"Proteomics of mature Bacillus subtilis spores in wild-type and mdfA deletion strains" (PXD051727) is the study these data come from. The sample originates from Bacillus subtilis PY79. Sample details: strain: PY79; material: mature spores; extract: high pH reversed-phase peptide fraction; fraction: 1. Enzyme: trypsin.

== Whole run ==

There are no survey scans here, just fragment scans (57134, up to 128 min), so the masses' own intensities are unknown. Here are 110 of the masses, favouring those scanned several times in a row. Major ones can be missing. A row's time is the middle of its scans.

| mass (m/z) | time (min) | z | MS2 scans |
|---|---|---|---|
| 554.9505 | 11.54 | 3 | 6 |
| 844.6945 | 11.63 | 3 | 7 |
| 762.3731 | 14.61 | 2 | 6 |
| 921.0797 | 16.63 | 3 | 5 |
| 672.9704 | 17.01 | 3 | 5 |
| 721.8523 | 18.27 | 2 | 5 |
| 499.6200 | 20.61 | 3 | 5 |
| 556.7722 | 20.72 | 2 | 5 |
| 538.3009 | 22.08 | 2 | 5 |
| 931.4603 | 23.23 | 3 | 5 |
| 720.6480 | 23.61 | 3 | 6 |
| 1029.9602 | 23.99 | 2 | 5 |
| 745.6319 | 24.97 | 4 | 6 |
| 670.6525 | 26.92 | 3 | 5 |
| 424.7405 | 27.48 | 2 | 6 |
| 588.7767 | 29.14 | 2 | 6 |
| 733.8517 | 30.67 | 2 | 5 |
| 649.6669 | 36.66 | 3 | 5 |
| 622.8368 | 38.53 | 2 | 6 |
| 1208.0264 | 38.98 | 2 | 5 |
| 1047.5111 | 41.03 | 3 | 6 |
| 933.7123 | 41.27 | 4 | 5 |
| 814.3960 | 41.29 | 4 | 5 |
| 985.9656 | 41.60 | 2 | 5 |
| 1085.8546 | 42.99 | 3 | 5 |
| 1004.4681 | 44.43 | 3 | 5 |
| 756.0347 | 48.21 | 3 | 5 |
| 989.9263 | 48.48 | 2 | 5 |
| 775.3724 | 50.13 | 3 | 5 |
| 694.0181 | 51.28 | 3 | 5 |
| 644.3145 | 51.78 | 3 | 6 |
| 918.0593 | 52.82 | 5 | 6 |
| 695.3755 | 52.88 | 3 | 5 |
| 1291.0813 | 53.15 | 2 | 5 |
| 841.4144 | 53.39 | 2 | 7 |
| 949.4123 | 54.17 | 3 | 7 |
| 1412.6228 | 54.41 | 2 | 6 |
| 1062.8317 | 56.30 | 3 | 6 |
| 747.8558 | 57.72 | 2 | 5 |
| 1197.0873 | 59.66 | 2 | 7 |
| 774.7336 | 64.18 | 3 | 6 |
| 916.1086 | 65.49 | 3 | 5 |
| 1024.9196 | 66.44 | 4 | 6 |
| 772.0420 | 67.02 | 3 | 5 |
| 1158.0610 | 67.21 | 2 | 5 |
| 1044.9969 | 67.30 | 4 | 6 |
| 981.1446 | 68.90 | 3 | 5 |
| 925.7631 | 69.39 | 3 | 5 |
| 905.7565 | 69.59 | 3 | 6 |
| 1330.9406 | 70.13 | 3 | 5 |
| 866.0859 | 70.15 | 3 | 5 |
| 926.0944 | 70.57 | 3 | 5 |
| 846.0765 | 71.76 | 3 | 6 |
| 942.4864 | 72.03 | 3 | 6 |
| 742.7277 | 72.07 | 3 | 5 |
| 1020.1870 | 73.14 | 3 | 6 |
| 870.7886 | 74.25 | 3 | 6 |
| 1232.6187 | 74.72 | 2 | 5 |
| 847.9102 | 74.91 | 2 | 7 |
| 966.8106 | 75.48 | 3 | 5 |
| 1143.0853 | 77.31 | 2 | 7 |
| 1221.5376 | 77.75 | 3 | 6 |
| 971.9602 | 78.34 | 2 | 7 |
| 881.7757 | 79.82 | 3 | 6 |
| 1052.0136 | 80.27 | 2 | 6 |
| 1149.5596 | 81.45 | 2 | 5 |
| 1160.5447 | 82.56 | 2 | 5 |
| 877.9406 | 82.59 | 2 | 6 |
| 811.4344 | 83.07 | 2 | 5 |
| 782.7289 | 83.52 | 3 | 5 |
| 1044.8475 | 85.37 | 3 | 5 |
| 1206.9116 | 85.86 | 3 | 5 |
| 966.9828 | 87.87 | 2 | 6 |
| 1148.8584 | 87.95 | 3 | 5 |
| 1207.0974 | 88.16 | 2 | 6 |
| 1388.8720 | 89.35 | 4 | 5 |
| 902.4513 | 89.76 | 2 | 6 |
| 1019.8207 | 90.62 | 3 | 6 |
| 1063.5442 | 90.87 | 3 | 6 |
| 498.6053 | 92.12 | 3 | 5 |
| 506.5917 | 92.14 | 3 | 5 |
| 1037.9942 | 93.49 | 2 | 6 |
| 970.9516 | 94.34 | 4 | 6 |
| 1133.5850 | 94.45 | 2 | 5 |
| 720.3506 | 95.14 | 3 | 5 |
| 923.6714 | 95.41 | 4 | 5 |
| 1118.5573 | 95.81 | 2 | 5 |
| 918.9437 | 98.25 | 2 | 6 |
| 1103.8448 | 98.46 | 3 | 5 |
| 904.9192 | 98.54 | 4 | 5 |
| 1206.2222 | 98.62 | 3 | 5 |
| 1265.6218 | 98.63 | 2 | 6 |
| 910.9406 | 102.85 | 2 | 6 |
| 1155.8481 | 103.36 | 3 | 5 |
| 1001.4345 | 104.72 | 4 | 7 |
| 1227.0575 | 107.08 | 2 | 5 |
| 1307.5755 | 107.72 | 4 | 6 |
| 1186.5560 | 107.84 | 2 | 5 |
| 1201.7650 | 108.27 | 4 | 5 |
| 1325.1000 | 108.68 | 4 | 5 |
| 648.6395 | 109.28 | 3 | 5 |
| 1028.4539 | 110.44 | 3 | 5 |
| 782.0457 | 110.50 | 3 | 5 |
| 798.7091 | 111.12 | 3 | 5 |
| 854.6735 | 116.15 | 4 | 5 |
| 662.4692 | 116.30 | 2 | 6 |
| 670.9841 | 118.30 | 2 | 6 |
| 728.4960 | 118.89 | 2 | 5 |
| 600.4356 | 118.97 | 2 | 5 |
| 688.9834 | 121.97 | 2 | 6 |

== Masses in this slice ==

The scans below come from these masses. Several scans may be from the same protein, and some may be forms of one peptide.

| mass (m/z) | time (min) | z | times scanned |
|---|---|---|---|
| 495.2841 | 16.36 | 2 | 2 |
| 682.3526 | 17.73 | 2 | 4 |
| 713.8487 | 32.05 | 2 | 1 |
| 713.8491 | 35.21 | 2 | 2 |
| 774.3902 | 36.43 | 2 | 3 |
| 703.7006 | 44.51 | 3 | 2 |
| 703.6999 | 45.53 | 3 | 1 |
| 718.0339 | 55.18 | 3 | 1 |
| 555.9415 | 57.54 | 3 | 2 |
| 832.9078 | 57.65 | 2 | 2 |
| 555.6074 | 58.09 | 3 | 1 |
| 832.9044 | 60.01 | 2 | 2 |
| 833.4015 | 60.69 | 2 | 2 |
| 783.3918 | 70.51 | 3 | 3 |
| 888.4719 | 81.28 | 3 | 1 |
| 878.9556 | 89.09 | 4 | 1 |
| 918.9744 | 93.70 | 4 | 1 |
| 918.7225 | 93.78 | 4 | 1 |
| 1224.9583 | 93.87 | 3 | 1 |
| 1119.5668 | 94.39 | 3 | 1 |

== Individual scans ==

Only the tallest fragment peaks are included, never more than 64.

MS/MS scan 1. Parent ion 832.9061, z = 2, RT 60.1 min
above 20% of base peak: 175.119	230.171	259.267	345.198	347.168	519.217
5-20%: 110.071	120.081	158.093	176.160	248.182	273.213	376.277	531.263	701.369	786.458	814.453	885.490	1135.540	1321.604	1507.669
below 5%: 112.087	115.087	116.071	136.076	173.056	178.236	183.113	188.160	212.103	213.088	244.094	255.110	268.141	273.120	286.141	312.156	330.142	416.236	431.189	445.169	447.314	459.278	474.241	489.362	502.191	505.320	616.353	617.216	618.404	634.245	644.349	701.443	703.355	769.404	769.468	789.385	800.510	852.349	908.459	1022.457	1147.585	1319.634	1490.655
Match: (+229.16)-NADLGLAFDGDGDR (about even) or (+229.16)-NADIGLAFDGDGDR (less likely)
From: Phosphoglucosamine mutase (glmM, O34824)
Marked peaks for the leading candidate:
112.087 R-NH3 immonium
120.081 F immonium
158.093 y1-NH3
175.119 y1
230.171 intact tag
273.120 y2-NH3
286.141 DLG internal
330.142 y3-NH3
347.168 y3
445.169 y4-NH3
502.191 y5-NH3
519.217 y5
617.216 y6-NH3
634.245 y6
852.349 y8
1022.457 y10
1135.540 y11
1321.604 y13

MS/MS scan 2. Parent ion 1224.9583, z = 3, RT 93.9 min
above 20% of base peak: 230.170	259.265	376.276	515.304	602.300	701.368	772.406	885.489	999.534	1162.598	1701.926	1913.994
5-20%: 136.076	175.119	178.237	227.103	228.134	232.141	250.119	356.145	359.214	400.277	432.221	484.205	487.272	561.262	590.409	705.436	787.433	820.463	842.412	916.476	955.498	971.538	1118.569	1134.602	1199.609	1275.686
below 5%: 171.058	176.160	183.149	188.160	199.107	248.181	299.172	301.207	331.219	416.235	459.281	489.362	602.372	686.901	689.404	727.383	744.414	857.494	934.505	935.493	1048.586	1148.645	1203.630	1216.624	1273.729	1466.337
Match: (+229.16)-EGADVAINYLPEEQPDAEEVK(+229.16)ELIEAEGR selected as M+1 (more likely than not) or (+229.16)-EGADVAINYLPEEQ(+0.98)PDAEEVK(+229.16)ELIEAEGR (less likely)
From: Uncharacterized oxidoreductase YhxD (yhxD, P40398)
Marked peaks for the leading candidate:
136.076 Y immonium
175.119 y1
199.107 PE-CO internal
227.103 PE internal
228.134 IN internal
230.170 intact tag
232.141 y2
299.172 AIN internal
331.219 a1
356.145 PEE internal
359.214 b1
416.235 b2
432.221 y4
459.281 a3
484.205 PEEQ internal
487.272 b3
561.262 y5
602.300 b4
686.901 y10²⁺
701.368 b5
744.414 a6
772.406 b6
787.433 y7
857.494 a7
885.489 b7
916.476 y8
971.538 a8
999.534 b8
1134.602 a9
1162.598 b9
1273.729 y9
1275.686 b10
1701.926 y13
1913.994 y15

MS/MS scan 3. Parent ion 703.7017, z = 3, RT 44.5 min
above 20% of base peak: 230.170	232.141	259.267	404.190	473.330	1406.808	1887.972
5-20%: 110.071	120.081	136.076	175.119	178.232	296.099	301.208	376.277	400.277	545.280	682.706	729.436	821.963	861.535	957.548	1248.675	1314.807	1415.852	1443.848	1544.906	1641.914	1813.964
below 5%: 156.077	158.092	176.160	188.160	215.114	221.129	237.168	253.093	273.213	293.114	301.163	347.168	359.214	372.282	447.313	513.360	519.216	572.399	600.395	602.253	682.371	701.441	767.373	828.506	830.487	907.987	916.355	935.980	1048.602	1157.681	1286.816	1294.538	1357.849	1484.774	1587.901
Match: (+229.16)-AVISEVEK(+229.16)EM(+15.99)N(+0.98)GDGR (highly likely)
From: Phosphoglucosamine mutase (glmM, O34824)
Marked peaks:
158.092 y1-NH3
175.119 y1
215.114 y2-NH3
230.170 intact tag
232.141 y2
273.213 a1
301.208 b1
347.168 y3
372.282 a2
400.277 b2
404.190 y4
513.360 b3
519.216 y5
572.399 a4
600.395 b4
602.253 y6-CH4SO
682.371 precursor-CH4SO³⁺
701.441 a5
729.436 b5
828.506 b6
957.548 b7
1286.816 a8
1314.807 b8
1415.852 a9
1443.848 b9
1641.914 b11-CH4SO
1813.964 b13-CH4SO

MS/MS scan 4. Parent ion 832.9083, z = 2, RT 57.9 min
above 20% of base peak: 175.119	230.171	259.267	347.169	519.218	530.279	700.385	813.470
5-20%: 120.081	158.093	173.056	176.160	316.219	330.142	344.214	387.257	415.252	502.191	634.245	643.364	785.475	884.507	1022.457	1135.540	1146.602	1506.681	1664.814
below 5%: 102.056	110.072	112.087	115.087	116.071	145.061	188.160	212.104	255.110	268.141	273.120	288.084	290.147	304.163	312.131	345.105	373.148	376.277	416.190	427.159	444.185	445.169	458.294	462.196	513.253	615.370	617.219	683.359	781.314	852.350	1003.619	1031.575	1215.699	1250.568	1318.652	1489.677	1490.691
Match: (+229.16)-NADLGLAFDGDGDR (about even) or (+229.16)-NADIGLAFDGDGDR (less likely)
From: Phosphoglucosamine mutase (glmM, O34824)
Marked peaks for the leading candidate:
112.087 R-NH3 immonium
120.081 F immonium
145.061 DG-CO internal
158.093 y1-NH3
173.056 DG internal
175.119 y1
230.171 intact tag
273.120 y2-NH3
288.084 DGD internal
290.147 y2
316.219 a1
330.142 y3-NH3
344.214 b1
345.105 DGDG internal
347.169 y3
387.257 a2
415.252 b2
444.185 y4-H2O
445.169 y4-NH3
462.196 y4
502.191 y5-NH3
513.253 b3-NH3
519.218 y5
530.279 b3
615.370 a4
617.219 y6-NH3
634.245 y6
643.364 b4
683.359 b5-NH3
700.385 b5
781.314 y7
785.475 a6
813.470 b6
852.350 y8
884.507 b7
1022.457 y10
1031.575 b8
1135.540 y11
1146.602 b9
1250.568 y12
1318.652 b11
1490.691 b13
1664.814 precursor

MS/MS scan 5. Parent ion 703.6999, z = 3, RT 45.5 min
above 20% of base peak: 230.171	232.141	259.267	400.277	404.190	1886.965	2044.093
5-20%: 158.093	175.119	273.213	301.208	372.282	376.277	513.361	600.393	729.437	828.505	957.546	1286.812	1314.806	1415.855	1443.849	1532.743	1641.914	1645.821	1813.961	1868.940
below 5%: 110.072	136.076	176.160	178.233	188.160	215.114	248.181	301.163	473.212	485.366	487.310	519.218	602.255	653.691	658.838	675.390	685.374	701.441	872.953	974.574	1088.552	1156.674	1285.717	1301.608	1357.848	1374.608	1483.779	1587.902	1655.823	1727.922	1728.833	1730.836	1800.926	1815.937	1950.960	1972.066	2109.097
Same precursor as scan 3. Recurring here: that scan's b6, b7, b8, b9, y1, y2, y4 and y5.
Match: (+229.16)-AVISEVEK(+229.16)EM(+15.99)N(+0.98)GDGR (highly likely)
From: Phosphoglucosamine mutase (glmM, O34824)
Marked peaks:
158.093 y1-NH3
175.119 y1
215.114 y2-NH3
230.171 intact tag
232.141 y2
273.213 a1
301.208 b1
372.282 a2
400.277 b2
404.190 y4
485.366 a3
513.361 b3
519.218 y5
600.393 b4
602.255 y6-CH4SO
701.441 a5
729.437 b5
828.505 b6
957.546 b7
1088.552 y8-CH4SO
1286.812 a8
1314.806 b8
1415.855 a9
1443.849 b9
1532.743 y12-CH4SO
1641.914 b11-CH4SO
1645.821 y13-CH4SO
1813.961 b13-CH4SO
2109.097 precursor

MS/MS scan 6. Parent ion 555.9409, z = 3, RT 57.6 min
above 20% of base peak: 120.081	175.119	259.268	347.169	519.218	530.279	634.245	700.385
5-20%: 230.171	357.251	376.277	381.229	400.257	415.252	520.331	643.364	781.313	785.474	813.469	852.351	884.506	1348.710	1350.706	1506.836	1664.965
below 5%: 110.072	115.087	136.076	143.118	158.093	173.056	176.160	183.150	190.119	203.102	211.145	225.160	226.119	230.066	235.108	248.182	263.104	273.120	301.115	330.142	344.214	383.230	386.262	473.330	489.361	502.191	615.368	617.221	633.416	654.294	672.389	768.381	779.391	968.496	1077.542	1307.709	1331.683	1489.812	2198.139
Match: (+229.16)-NADLGLAFDGDGDR selected as M+1 (about even) or (+229.16)-NADIGLAFDGDGDR selected as M+1 (about even)
From: Phosphoglucosamine mutase (glmM, O34824)
Marked peaks for the leading candidate:
120.081 F immonium
158.093 y1-NH3
173.056 DG internal
175.119 y1
230.171 intact tag
235.108 FD-CO internal
263.104 FD internal
273.120 y2-NH3
330.142 y3-NH3
344.214 b1
347.169 y3
415.252 b2
502.191 y5-NH3
519.218 y5
530.279 b3
615.368 a4
617.221 y6-NH3
634.245 y6
643.364 b4
672.389 a5
700.385 b5
781.313 y7
785.474 a6
813.469 b6
852.351 y8
884.506 b7

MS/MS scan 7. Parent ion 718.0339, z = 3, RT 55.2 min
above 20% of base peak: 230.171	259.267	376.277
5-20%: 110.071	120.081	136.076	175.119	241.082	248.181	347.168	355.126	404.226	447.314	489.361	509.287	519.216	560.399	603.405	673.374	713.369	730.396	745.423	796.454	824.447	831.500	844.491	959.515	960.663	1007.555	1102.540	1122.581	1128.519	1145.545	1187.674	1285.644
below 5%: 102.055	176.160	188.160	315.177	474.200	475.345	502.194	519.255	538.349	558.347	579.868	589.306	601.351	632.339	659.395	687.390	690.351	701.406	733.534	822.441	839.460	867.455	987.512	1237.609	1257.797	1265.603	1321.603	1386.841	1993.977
Match: (+229.16)-EK(+229.16)N(+0.98)ADLGLAFDGDGDR (less likely) or (+229.16)-EK(+229.16)N(+0.98)ADIGLAFDGDGDR (less likely)
From: Phosphoglucosamine mutase (glmM, O34824), if the peptide is right
Marked peaks for the leading candidate:
102.055 E immonium
120.081 F immonium
175.119 y1
230.171 intact tag
347.168 y3
502.194 y5-NH3
509.287 b5²⁺
519.216 y5
831.500 b3
1187.674 b7
1321.603 y13

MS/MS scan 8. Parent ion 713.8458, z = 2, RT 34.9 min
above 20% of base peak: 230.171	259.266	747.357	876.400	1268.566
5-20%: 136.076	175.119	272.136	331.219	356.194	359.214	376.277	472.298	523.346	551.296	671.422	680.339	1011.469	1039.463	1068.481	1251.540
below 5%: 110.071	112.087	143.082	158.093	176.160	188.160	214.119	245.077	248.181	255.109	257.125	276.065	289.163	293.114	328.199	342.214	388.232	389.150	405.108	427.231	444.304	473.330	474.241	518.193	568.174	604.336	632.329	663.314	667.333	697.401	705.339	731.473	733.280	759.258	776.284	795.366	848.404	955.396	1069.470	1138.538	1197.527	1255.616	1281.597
Match: (+229.16)-ELC(+57.02)DEYVNR (almost certain)
From: Phosphoglucosamine mutase (glmM, O34824)
Marked peaks:
112.087 R-NH3 immonium
136.076 Y immonium
158.093 y1-NH3
175.119 y1
230.171 intact tag
272.136 y2-NH3
289.163 y2
331.219 a1
359.214 b1
388.232 y3
389.150 LC(+57.02)D internal
405.108 C(+57.02)DE internal
444.304 a2
472.298 b2
518.193 LC(+57.02)DE internal
551.296 y4
568.174 C(+57.02)DEY internal
604.336 a3
632.329 b3
663.314 y5-NH3
680.339 y5
705.339 precursor-NH3²⁺
747.357 b4
795.366 y6
848.404 a5
876.400 b5
955.396 y7
1011.469 a6
1039.463 b6
1068.481 y8
1138.538 b7

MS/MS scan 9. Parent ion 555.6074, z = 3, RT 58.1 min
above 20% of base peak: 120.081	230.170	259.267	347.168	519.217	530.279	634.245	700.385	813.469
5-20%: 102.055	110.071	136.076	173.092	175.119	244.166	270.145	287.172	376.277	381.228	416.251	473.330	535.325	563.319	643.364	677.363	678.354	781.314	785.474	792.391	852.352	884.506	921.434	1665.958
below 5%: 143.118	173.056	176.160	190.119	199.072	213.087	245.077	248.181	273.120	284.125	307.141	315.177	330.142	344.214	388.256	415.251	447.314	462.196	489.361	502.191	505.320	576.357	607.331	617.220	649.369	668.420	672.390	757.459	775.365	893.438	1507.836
Match: (+229.16)-NADLGLAFDGDGDR (about even) or (+229.16)-NADIGLAFDGDGDR (less likely)
From: Phosphoglucosamine mutase (glmM, O34824)
Marked peaks for the leading candidate:
120.081 F immonium
173.056 DG internal
175.119 y1
230.170 intact tag
273.120 y2-NH3
330.142 y3-NH3
344.214 b1
347.168 y3
415.251 b2
462.196 y4
502.191 y5-NH3
519.217 y5
530.279 b3
617.220 y6-NH3
634.245 y6
643.364 b4
672.390 a5
700.385 b5
781.314 y7
785.474 a6
813.469 b6
852.352 y8
884.506 b7

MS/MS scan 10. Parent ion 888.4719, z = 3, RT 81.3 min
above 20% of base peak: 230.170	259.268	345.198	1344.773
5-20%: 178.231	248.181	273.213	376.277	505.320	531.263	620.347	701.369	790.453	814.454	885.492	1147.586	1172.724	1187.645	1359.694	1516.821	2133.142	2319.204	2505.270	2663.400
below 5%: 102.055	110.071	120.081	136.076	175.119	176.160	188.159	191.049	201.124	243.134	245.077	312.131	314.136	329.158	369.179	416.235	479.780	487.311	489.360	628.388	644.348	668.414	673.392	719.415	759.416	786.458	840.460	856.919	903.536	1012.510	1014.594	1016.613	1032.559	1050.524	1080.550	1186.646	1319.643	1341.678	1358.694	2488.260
Match: (+229.16)-N(+0.98)ADLGLAFDGDGDRLIAVDEK(+229.16) (about even) or (+229.16)-N(+0.98)ADIGLAFDGDGDRLIAVDEK(+229.16) (about even)
From: Phosphoglucosamine mutase (glmM, O34824)
Marked peaks for the leading candidate:
102.055 E immonium
120.081 F immonium
230.170 intact tag
245.077 DE internal
329.158 GDR internal
345.198 b1
376.277 y1
416.235 b2
487.311 y2-H2O
505.320 y2
531.263 b3
620.347 y3
644.348 b4
701.369 b5
719.415 y4
786.458 a6
790.453 y5
814.454 b6
885.492 b7
903.536 y6
1016.613 y7
1032.559 b8
1147.586 b9
1172.724 y8
1319.643 b11
1344.773 y10
1516.821 y12
2133.142 y18
2319.204 y20
2663.400 precursor

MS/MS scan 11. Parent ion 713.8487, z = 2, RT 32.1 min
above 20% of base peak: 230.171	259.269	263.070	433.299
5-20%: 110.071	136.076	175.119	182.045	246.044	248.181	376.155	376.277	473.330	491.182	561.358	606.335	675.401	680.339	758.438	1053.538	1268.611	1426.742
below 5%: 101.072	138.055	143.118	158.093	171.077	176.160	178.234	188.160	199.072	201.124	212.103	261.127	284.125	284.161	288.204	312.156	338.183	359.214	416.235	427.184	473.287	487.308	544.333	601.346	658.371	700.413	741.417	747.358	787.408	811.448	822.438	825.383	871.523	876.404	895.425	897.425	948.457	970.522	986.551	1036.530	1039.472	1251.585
Same precursor as scan 8, but 3 min earlier. Shared peaks include that scan's b1, b4, b5, b6, y1 and y5.
Match: (+229.16)-ELC(+57.02)DEYVNR (highly likely)
From: Phosphoglucosamine mutase (glmM, O34824)
Marked peaks:
136.076 Y immonium
158.093 y1-NH3
175.119 y1
230.171 intact tag
359.214 b1
680.339 y5
747.358 b4
876.404 b5
1039.472 b6

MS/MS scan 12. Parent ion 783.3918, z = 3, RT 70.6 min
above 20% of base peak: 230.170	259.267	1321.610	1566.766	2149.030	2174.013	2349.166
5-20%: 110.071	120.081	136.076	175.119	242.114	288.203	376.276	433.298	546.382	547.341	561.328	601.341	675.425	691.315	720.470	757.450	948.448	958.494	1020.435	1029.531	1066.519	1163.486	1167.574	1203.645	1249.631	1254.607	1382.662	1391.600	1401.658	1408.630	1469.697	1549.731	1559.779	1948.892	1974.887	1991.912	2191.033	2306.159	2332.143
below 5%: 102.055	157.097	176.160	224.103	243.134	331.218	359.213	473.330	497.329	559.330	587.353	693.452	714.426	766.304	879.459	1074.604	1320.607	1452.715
Match: TVWITLSESGRGAAEQMIENR (about even)
From: Uncharacterized HTH-type transcriptional regulator YwhA (ywhA, P70993), if the peptide is right
Marked peaks:
102.055 E immonium
175.119 y1
359.213 a3
601.341 b5
714.426 b6
1401.658 y13-NH3
2174.013 b20

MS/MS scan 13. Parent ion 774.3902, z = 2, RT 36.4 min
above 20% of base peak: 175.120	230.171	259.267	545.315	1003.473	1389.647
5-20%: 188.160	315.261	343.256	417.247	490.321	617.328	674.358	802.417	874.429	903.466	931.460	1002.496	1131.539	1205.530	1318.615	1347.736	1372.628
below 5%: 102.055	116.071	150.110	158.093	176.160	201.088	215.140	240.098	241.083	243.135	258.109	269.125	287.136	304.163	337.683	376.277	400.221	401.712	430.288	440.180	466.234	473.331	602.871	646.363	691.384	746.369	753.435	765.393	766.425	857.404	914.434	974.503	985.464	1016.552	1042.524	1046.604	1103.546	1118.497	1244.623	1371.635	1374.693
Match: (+229.16)-LSDEQEAEIER (almost certain)
From: Phosphoglucosamine mutase (glmM, O34824)
Marked peaks:
102.055 E immonium
158.093 y1-NH3
175.120 y1
201.088 EA internal
215.140 EI-CO internal
230.171 intact tag
240.098 EQ-H2O internal
243.135 EI internal
258.109 EQ internal
287.136 y2-NH3
304.163 y2
315.261 a1
343.256 b1
400.221 y3-NH3
417.247 y3
430.288 b2
545.315 b3
617.328 y5
646.363 a4
674.358 b4
746.369 y6
765.393 precursor-H2O²⁺
802.417 b5
857.404 y7-NH3
874.429 y7
903.466 a6
914.434 b6-NH3
931.460 b6
974.503 a7
985.464 b7-NH3
1002.496 b7
1003.473 y8
1103.546 a8
1118.497 y9
1131.539 b8
1205.530 y10
1244.623 b9

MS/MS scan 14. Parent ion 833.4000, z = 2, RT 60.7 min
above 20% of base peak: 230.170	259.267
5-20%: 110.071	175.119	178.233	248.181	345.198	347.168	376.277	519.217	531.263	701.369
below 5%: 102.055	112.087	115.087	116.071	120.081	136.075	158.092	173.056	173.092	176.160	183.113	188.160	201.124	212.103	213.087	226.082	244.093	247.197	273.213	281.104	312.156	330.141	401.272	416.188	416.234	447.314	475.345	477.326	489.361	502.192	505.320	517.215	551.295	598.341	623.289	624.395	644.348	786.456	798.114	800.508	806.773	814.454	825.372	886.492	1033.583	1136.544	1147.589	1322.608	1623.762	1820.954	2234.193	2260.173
Match: (+229.16)-N(+0.98)ADLGLAFDGDGDR (about even) or (+229.16)-N(+0.98)ADIGLAFDGDGDR (about even)
From: Phosphoglucosamine mutase (glmM, O34824)
Marked peaks for the leading candidate:
112.087 R-NH3 immonium
120.081 F immonium
158.092 y1-NH3
175.119 y1
230.170 intact tag
330.141 y3-NH3
345.198 b1
347.168 y3
416.234 b2
502.192 y5-NH3
519.217 y5
531.263 b3
644.348 b4
701.369 b5
786.456 a6
814.454 b6
1147.589 b9

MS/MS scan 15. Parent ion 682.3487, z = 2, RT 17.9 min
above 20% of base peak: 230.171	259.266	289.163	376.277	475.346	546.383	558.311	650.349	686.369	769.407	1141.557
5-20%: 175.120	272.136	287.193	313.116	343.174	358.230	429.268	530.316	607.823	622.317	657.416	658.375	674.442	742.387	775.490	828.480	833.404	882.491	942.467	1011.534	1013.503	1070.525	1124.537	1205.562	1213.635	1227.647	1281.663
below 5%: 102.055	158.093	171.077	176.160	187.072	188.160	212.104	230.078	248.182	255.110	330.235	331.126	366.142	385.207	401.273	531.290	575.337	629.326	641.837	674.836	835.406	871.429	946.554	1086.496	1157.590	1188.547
Match: (+229.16)-GAAEQM(+15.99)IENR (highly likely)
From: Uncharacterized HTH-type transcriptional regulator YwhA (ywhA, P70993)
Marked peaks:
102.055 E immonium
158.093 y1-NH3
175.120 y1
230.171 intact tag
272.136 y2-NH3
287.193 b1
289.163 y2
330.235 a2
358.230 b2
401.273 a3
429.268 b3
530.316 a4
531.290 y4
558.311 b4
650.349 precursor-CH4SO²⁺
658.375 a5
686.369 b5
742.387 y6-CH4SO
769.407 b6-CH4SO
833.404 b6
871.429 y7-CH4SO
882.491 b7-CH4SO
942.467 y8-CH4SO
1011.534 b8-CH4SO
1013.503 y9-CH4SO

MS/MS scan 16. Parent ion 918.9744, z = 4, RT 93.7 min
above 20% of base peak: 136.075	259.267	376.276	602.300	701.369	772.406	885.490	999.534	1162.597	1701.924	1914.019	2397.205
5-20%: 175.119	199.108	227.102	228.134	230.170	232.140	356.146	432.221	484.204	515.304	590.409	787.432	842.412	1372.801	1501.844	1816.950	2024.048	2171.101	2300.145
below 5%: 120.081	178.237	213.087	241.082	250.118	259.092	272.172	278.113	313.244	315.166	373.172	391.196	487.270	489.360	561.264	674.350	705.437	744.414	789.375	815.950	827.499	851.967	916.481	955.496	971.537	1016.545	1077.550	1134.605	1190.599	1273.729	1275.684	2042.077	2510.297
Match: (+229.16)-EGADVAINYLPEEQPDAEEVK(+229.16)ELIEAEGR selected as M+1 (almost certain)
From: Uncharacterized oxidoreductase YhxD (yhxD, P40398)
Marked peaks:
136.075 Y immonium
175.119 y1
199.108 PE-CO internal
213.087 PD internal
227.102 PE internal
228.134 IN internal
230.170 intact tag
232.140 y2
241.082 EE-H2O internal
250.118 NY-CO internal
259.092 EE internal
278.113 NY internal
356.146 PEE internal
391.196 INY internal
432.221 y4
484.204 PEEQ internal
487.270 b3
561.264 y5
602.300 b4
674.350 y6
701.369 b5
744.414 a6
772.406 b6
787.432 y7
815.950 y12²⁺
885.490 b7
916.481 y8
971.537 a8
999.534 b8
1077.550 y17-NH3²⁺
1134.605 a9
1162.597 b9
1190.599 y19-NH3²⁺
1273.729 y9
1275.684 b10
1372.801 y10
1501.844 y11
1701.924 y13
1816.950 y14
1914.019 y15
2024.048 y16-H2O
2042.077 y16
2171.101 y17
2300.145 y18
2397.205 y19
2510.297 y20

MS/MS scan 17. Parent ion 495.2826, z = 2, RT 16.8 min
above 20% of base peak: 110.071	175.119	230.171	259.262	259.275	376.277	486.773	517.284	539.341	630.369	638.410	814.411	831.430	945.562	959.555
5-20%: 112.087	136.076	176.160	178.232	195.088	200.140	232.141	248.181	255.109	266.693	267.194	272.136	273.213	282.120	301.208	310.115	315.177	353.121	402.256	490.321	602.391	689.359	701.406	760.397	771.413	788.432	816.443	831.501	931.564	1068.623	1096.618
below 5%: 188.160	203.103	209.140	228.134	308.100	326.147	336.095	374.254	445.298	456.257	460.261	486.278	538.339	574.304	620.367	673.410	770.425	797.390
Match: (+229.16)-ATDIANR (almost certain)
From: Putative cytochrome bd menaquinol oxidase subunit II (ythB, O34505)
Marked peaks:
112.087 R-NH3 immonium
175.119 y1
230.171 intact tag
272.136 y2-NH3
273.213 a1
301.208 b1
402.256 b2
456.257 y4-NH3
486.278 precursor-H2O²⁺
486.773 precursor-NH3²⁺
517.284 b3
630.369 b4
673.410 a5
689.359 y6
701.406 b5

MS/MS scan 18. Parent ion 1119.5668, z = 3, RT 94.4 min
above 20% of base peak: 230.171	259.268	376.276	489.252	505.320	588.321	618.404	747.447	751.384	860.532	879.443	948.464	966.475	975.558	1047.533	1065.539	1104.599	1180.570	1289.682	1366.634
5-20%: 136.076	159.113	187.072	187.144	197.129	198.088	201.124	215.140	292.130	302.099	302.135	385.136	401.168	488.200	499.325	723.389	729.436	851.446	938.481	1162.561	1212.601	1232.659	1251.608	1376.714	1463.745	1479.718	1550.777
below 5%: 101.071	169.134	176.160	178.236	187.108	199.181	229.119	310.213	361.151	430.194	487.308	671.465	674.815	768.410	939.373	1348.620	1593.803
Match: (+229.16)-SGDVYQSVDADLITLSSSGQEDIEIEK(+229.16) (almost certain)
From: Uncharacterized protein YhfM (yhfM, O07611)
Marked peaks:
101.071 Q immonium
136.076 Y immonium
159.113 SV-CO internal
187.072 DA internal
187.108 SV internal
187.144 IT-CO internal
197.129 IT-H2O internal
201.124 LS internal
215.140 IT internal
229.119 DL internal
230.171 intact tag
292.130 YQ internal
302.099 DAD internal
302.135 SVD internal
376.276 y1
401.168 VDAD internal
430.194 QSVD internal
487.308 y2-H2O
489.252 b3
505.320 y2
588.321 b4
618.404 y3
723.389 a5
729.436 y4-H2O
747.447 y4
751.384 b5
851.446 a6
860.532 y5
879.443 b6
938.481 a7
948.464 b7-H2O
966.475 b7
975.558 y6
1047.533 b8-H2O
1065.539 b8
1104.599 y7
1162.561 b9-H2O
1180.570 b9
1232.659 y8
1251.608 b10
1289.682 y9
1348.620 b11-H2O
1366.634 b11
1376.714 y10
1463.745 y11
1479.718 b12
1550.777 y12

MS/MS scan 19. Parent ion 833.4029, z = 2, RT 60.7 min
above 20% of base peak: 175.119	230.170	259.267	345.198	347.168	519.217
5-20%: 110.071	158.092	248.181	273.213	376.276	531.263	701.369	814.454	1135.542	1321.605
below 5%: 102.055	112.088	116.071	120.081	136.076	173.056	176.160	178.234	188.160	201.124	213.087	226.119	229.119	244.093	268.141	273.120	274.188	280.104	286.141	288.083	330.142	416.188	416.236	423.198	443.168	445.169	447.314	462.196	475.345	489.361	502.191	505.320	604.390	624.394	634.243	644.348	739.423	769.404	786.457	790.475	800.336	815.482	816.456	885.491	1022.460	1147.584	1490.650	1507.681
Match: (+229.16)-N(+0.98)ADLGLAFDGDGDR (about even) or (+229.16)-N(+0.98)ADIGLAFDGDGDR (about even)
From: Phosphoglucosamine mutase (glmM, O34824)
Marked peaks for the leading candidate:
112.088 R-NH3 immonium
120.081 F immonium
158.092 y1-NH3
173.056 DG internal
175.119 y1
201.124 DL-CO internal
229.119 DL internal
230.170 intact tag
273.120 y2-NH3
286.141 DLG internal
288.083 DGD internal
330.142 y3-NH3
345.198 b1
347.168 y3
416.236 b2
445.169 y4-NH3
462.196 y4
502.191 y5-NH3
519.217 y5
531.263 b3
634.243 y6
644.348 b4
701.369 b5
786.457 a6
814.454 b6
885.491 b7
1022.460 y10
1135.542 y11
1147.584 b9
1321.605 y13

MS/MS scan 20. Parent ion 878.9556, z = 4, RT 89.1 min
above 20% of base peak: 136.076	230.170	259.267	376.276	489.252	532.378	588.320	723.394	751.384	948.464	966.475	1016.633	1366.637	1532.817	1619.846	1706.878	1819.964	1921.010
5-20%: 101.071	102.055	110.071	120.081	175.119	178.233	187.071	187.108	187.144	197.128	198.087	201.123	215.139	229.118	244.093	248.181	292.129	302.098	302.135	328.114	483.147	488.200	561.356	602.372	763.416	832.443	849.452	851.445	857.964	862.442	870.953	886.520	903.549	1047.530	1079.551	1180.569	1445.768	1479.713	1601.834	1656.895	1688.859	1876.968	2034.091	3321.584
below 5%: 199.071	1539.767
Against scan 18, the neutral mass is about 156.11 Da heavier. The peaks in common include scan 18's b3, b4, b5, b7, b9, b11 and b12. Moved by the same mass: that scan's y4 to 903.549 (y5 here), y5 to 1016.633 (y6 here), y10 to 1532.817 (y11 here), y11 to 1619.846 (y12 here), y12 to 1706.878 (y13 here).
Match: (+229.16)-SGDVYQSVDADLITLSSSGQEDIEIEK(+229.16)R (almost certain)
From: Uncharacterized protein YhfM (yhfM, O07611)
Marked peaks:
101.071 Q immonium
102.055 E immonium
136.076 Y immonium
175.119 y1
187.071 DA internal
187.108 SV internal
187.144 IT-CO internal
197.128 IT-H2O internal
201.123 LS internal
215.139 IT internal
229.118 DL internal
230.170 intact tag
292.129 YQ internal
302.098 DAD internal
302.135 SVD internal
489.252 b3
532.378 y2
588.320 b4
723.394 y10²⁺
751.384 b5
886.520 y5-NH3
903.549 y5
948.464 b7-H2O
966.475 b7
1016.633 y6
1047.530 b8-H2O
1180.569 b9
1366.637 b11
1479.713 b12
1532.817 y11
1601.834 y12-H2O
1619.846 y12
1688.859 y13-H2O
1706.878 y13
1819.964 y14
1921.010 y15
2034.091 y16

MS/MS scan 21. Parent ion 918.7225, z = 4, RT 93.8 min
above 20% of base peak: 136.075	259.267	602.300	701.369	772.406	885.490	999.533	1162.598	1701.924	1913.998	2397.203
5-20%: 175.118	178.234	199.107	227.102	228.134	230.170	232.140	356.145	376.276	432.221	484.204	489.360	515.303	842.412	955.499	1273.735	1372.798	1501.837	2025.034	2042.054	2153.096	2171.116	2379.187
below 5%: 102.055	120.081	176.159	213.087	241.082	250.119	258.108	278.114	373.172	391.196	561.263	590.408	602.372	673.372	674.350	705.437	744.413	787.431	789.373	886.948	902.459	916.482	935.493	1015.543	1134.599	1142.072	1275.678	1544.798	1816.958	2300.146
Match: (+229.16)-EGADVAINYLPEEQPDAEEVK(+229.16)ELIEAEGR (almost certain)
From: Uncharacterized oxidoreductase YhxD (yhxD, P40398)
Marked peaks:
102.055 E immonium
136.075 Y immonium
175.118 y1
199.107 PE-CO internal
213.087 PD internal
227.102 PE internal
228.134 IN internal
230.170 intact tag
232.140 y2
250.119 NY-CO internal
258.108 EQ internal
278.114 NY internal
356.145 PEE internal
391.196 INY internal
432.221 y4
484.204 PEEQ internal
561.263 y5
602.300 b4
673.372 a5
674.350 y6
701.369 b5
744.413 a6
772.406 b6
787.431 y7
885.490 b7
916.482 y8
999.533 b8
1134.599 a9
1142.072 y18-NH3²⁺
1162.598 b9
1273.735 y9
1275.678 b10
1372.798 y10
1501.837 y11
1701.924 y13
1816.958 y14
1913.998 y15
2025.034 y16-NH3
2042.054 y16
2153.096 y17-H2O
2171.116 y17
2300.146 y18
2379.187 y19-H2O
2397.203 y19

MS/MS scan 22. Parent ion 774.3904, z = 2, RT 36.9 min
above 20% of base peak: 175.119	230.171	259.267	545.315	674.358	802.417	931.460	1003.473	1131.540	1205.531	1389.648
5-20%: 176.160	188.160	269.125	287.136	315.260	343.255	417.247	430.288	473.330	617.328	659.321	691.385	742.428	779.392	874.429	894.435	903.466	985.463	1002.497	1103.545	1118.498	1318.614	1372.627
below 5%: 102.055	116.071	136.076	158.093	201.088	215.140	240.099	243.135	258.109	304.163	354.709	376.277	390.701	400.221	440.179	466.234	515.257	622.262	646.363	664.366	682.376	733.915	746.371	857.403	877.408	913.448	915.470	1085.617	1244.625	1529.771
Same precursor as scan 13. Shared peaks include scan 13's y2, y3, y5, y6, y7, y8, y9 and y10.
Match: (+229.16)-LSDEQEAEIER (almost certain)
From: Phosphoglucosamine mutase (glmM, O34824)
Marked peaks:
102.055 E immonium
158.093 y1-NH3
175.119 y1
201.088 EA internal
215.140 EI-CO internal
230.171 intact tag
240.099 EQ-H2O internal
243.135 EI internal
258.109 EQ internal
287.136 y2-NH3
304.163 y2
315.260 a1
343.255 b1
400.221 y3-NH3
417.247 y3
430.288 b2
545.315 b3
617.328 y5
646.363 a4
674.358 b4
746.371 y6
802.417 b5
857.403 y7-NH3
874.429 y7
903.466 a6
913.448 b6-H2O
931.460 b6
985.463 b7-NH3
1002.497 b7
1003.473 y8
1103.545 a8
1118.498 y9
1131.540 b8
1205.531 y10
1244.625 b9

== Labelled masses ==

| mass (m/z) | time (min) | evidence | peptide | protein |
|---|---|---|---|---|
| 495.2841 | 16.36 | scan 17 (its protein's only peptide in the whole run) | (+229.16)-ATDIANR | ythB (rests on one peptide) |
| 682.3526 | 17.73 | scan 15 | (+229.16)-GAAEQM(+15.99)IENR | ywhA |
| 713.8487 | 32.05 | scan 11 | (+229.16)-ELC(+57.02)DEYVNR | glmM |
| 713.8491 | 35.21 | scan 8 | (+229.16)-ELC(+57.02)DEYVNR | glmM |
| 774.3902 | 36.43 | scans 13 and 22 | (+229.16)-LSDEQEAEIER | glmM |
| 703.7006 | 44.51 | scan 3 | (+229.16)-AVISEVEK(+229.16)EM(+15.99)N(+0.98)GDGR | glmM |
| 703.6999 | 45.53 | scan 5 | (+229.16)-AVISEVEK(+229.16)EM(+15.99)N(+0.98)GDGR | glmM |
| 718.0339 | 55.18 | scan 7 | (+229.16)-EK(+229.16)N(+0.98)ADLGLAFDGDGDR (only a guess) | glmM, if the peptide is right |
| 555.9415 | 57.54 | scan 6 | (+229.16)-NADLGLAFDGDGDR selected as M+1 (I or L uncertain) | glmM |
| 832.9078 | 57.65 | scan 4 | (+229.16)-NADLGLAFDGDGDR (I or L uncertain) | glmM |
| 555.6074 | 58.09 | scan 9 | (+229.16)-NADLGLAFDGDGDR (I or L uncertain) | glmM |
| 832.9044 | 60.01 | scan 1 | (+229.16)-NADLGLAFDGDGDR (I or L uncertain) | glmM |
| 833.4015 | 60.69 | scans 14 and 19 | (+229.16)-N(+0.98)ADLGLAFDGDGDR (I or L uncertain) | glmM |
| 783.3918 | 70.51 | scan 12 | TVWITLSESGRGAAEQMIENR (only a guess) | ywhA, if the peptide is right |
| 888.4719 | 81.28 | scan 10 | (+229.16)-N(+0.98)ADLGLAFDGDGDRLIAVDEK(+229.16) (I or L uncertain) | glmM |
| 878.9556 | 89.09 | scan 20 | (+229.16)-SGDVYQSVDADLITLSSSGQEDIEIEK(+229.16)R | yhfM |
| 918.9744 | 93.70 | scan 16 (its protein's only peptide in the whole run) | (+229.16)-EGADVAINYLPEEQPDAEEVK(+229.16)ELIEAEGR selected as M+1 | yhxD (rests on one peptide) |
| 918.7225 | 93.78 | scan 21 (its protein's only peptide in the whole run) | (+229.16)-EGADVAINYLPEEQPDAEEVK(+229.16)ELIEAEGR | yhxD (rests on one peptide) |
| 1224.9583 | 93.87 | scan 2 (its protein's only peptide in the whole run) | (+229.16)-EGADVAINYLPEEQPDAEEVK(+229.16)ELIEAEGR selected as M+1 (uncertain) | yhxD (rests on one peptide) |
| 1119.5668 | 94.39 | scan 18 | (+229.16)-SGDVYQSVDADLITLSSSGQEDIEIEK(+229.16) | yhfM |

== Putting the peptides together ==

- Scans 1, 3, 4, 5, 6, 8, 9, 10, 11, 13, 14, 19 and 22: 5 peptides of Phosphoglucosamine mutase (glmM, O34824). These scans cover residues 119-129, 232-252, 392-406 and 428-436 of its 448 residues. Scan 7 may belong here too.
- Scans 18 and 20: 2 peptides of Uncharacterized protein YhfM (yhfM, O07611). These scans cover residues 25-52 of its 131 residues.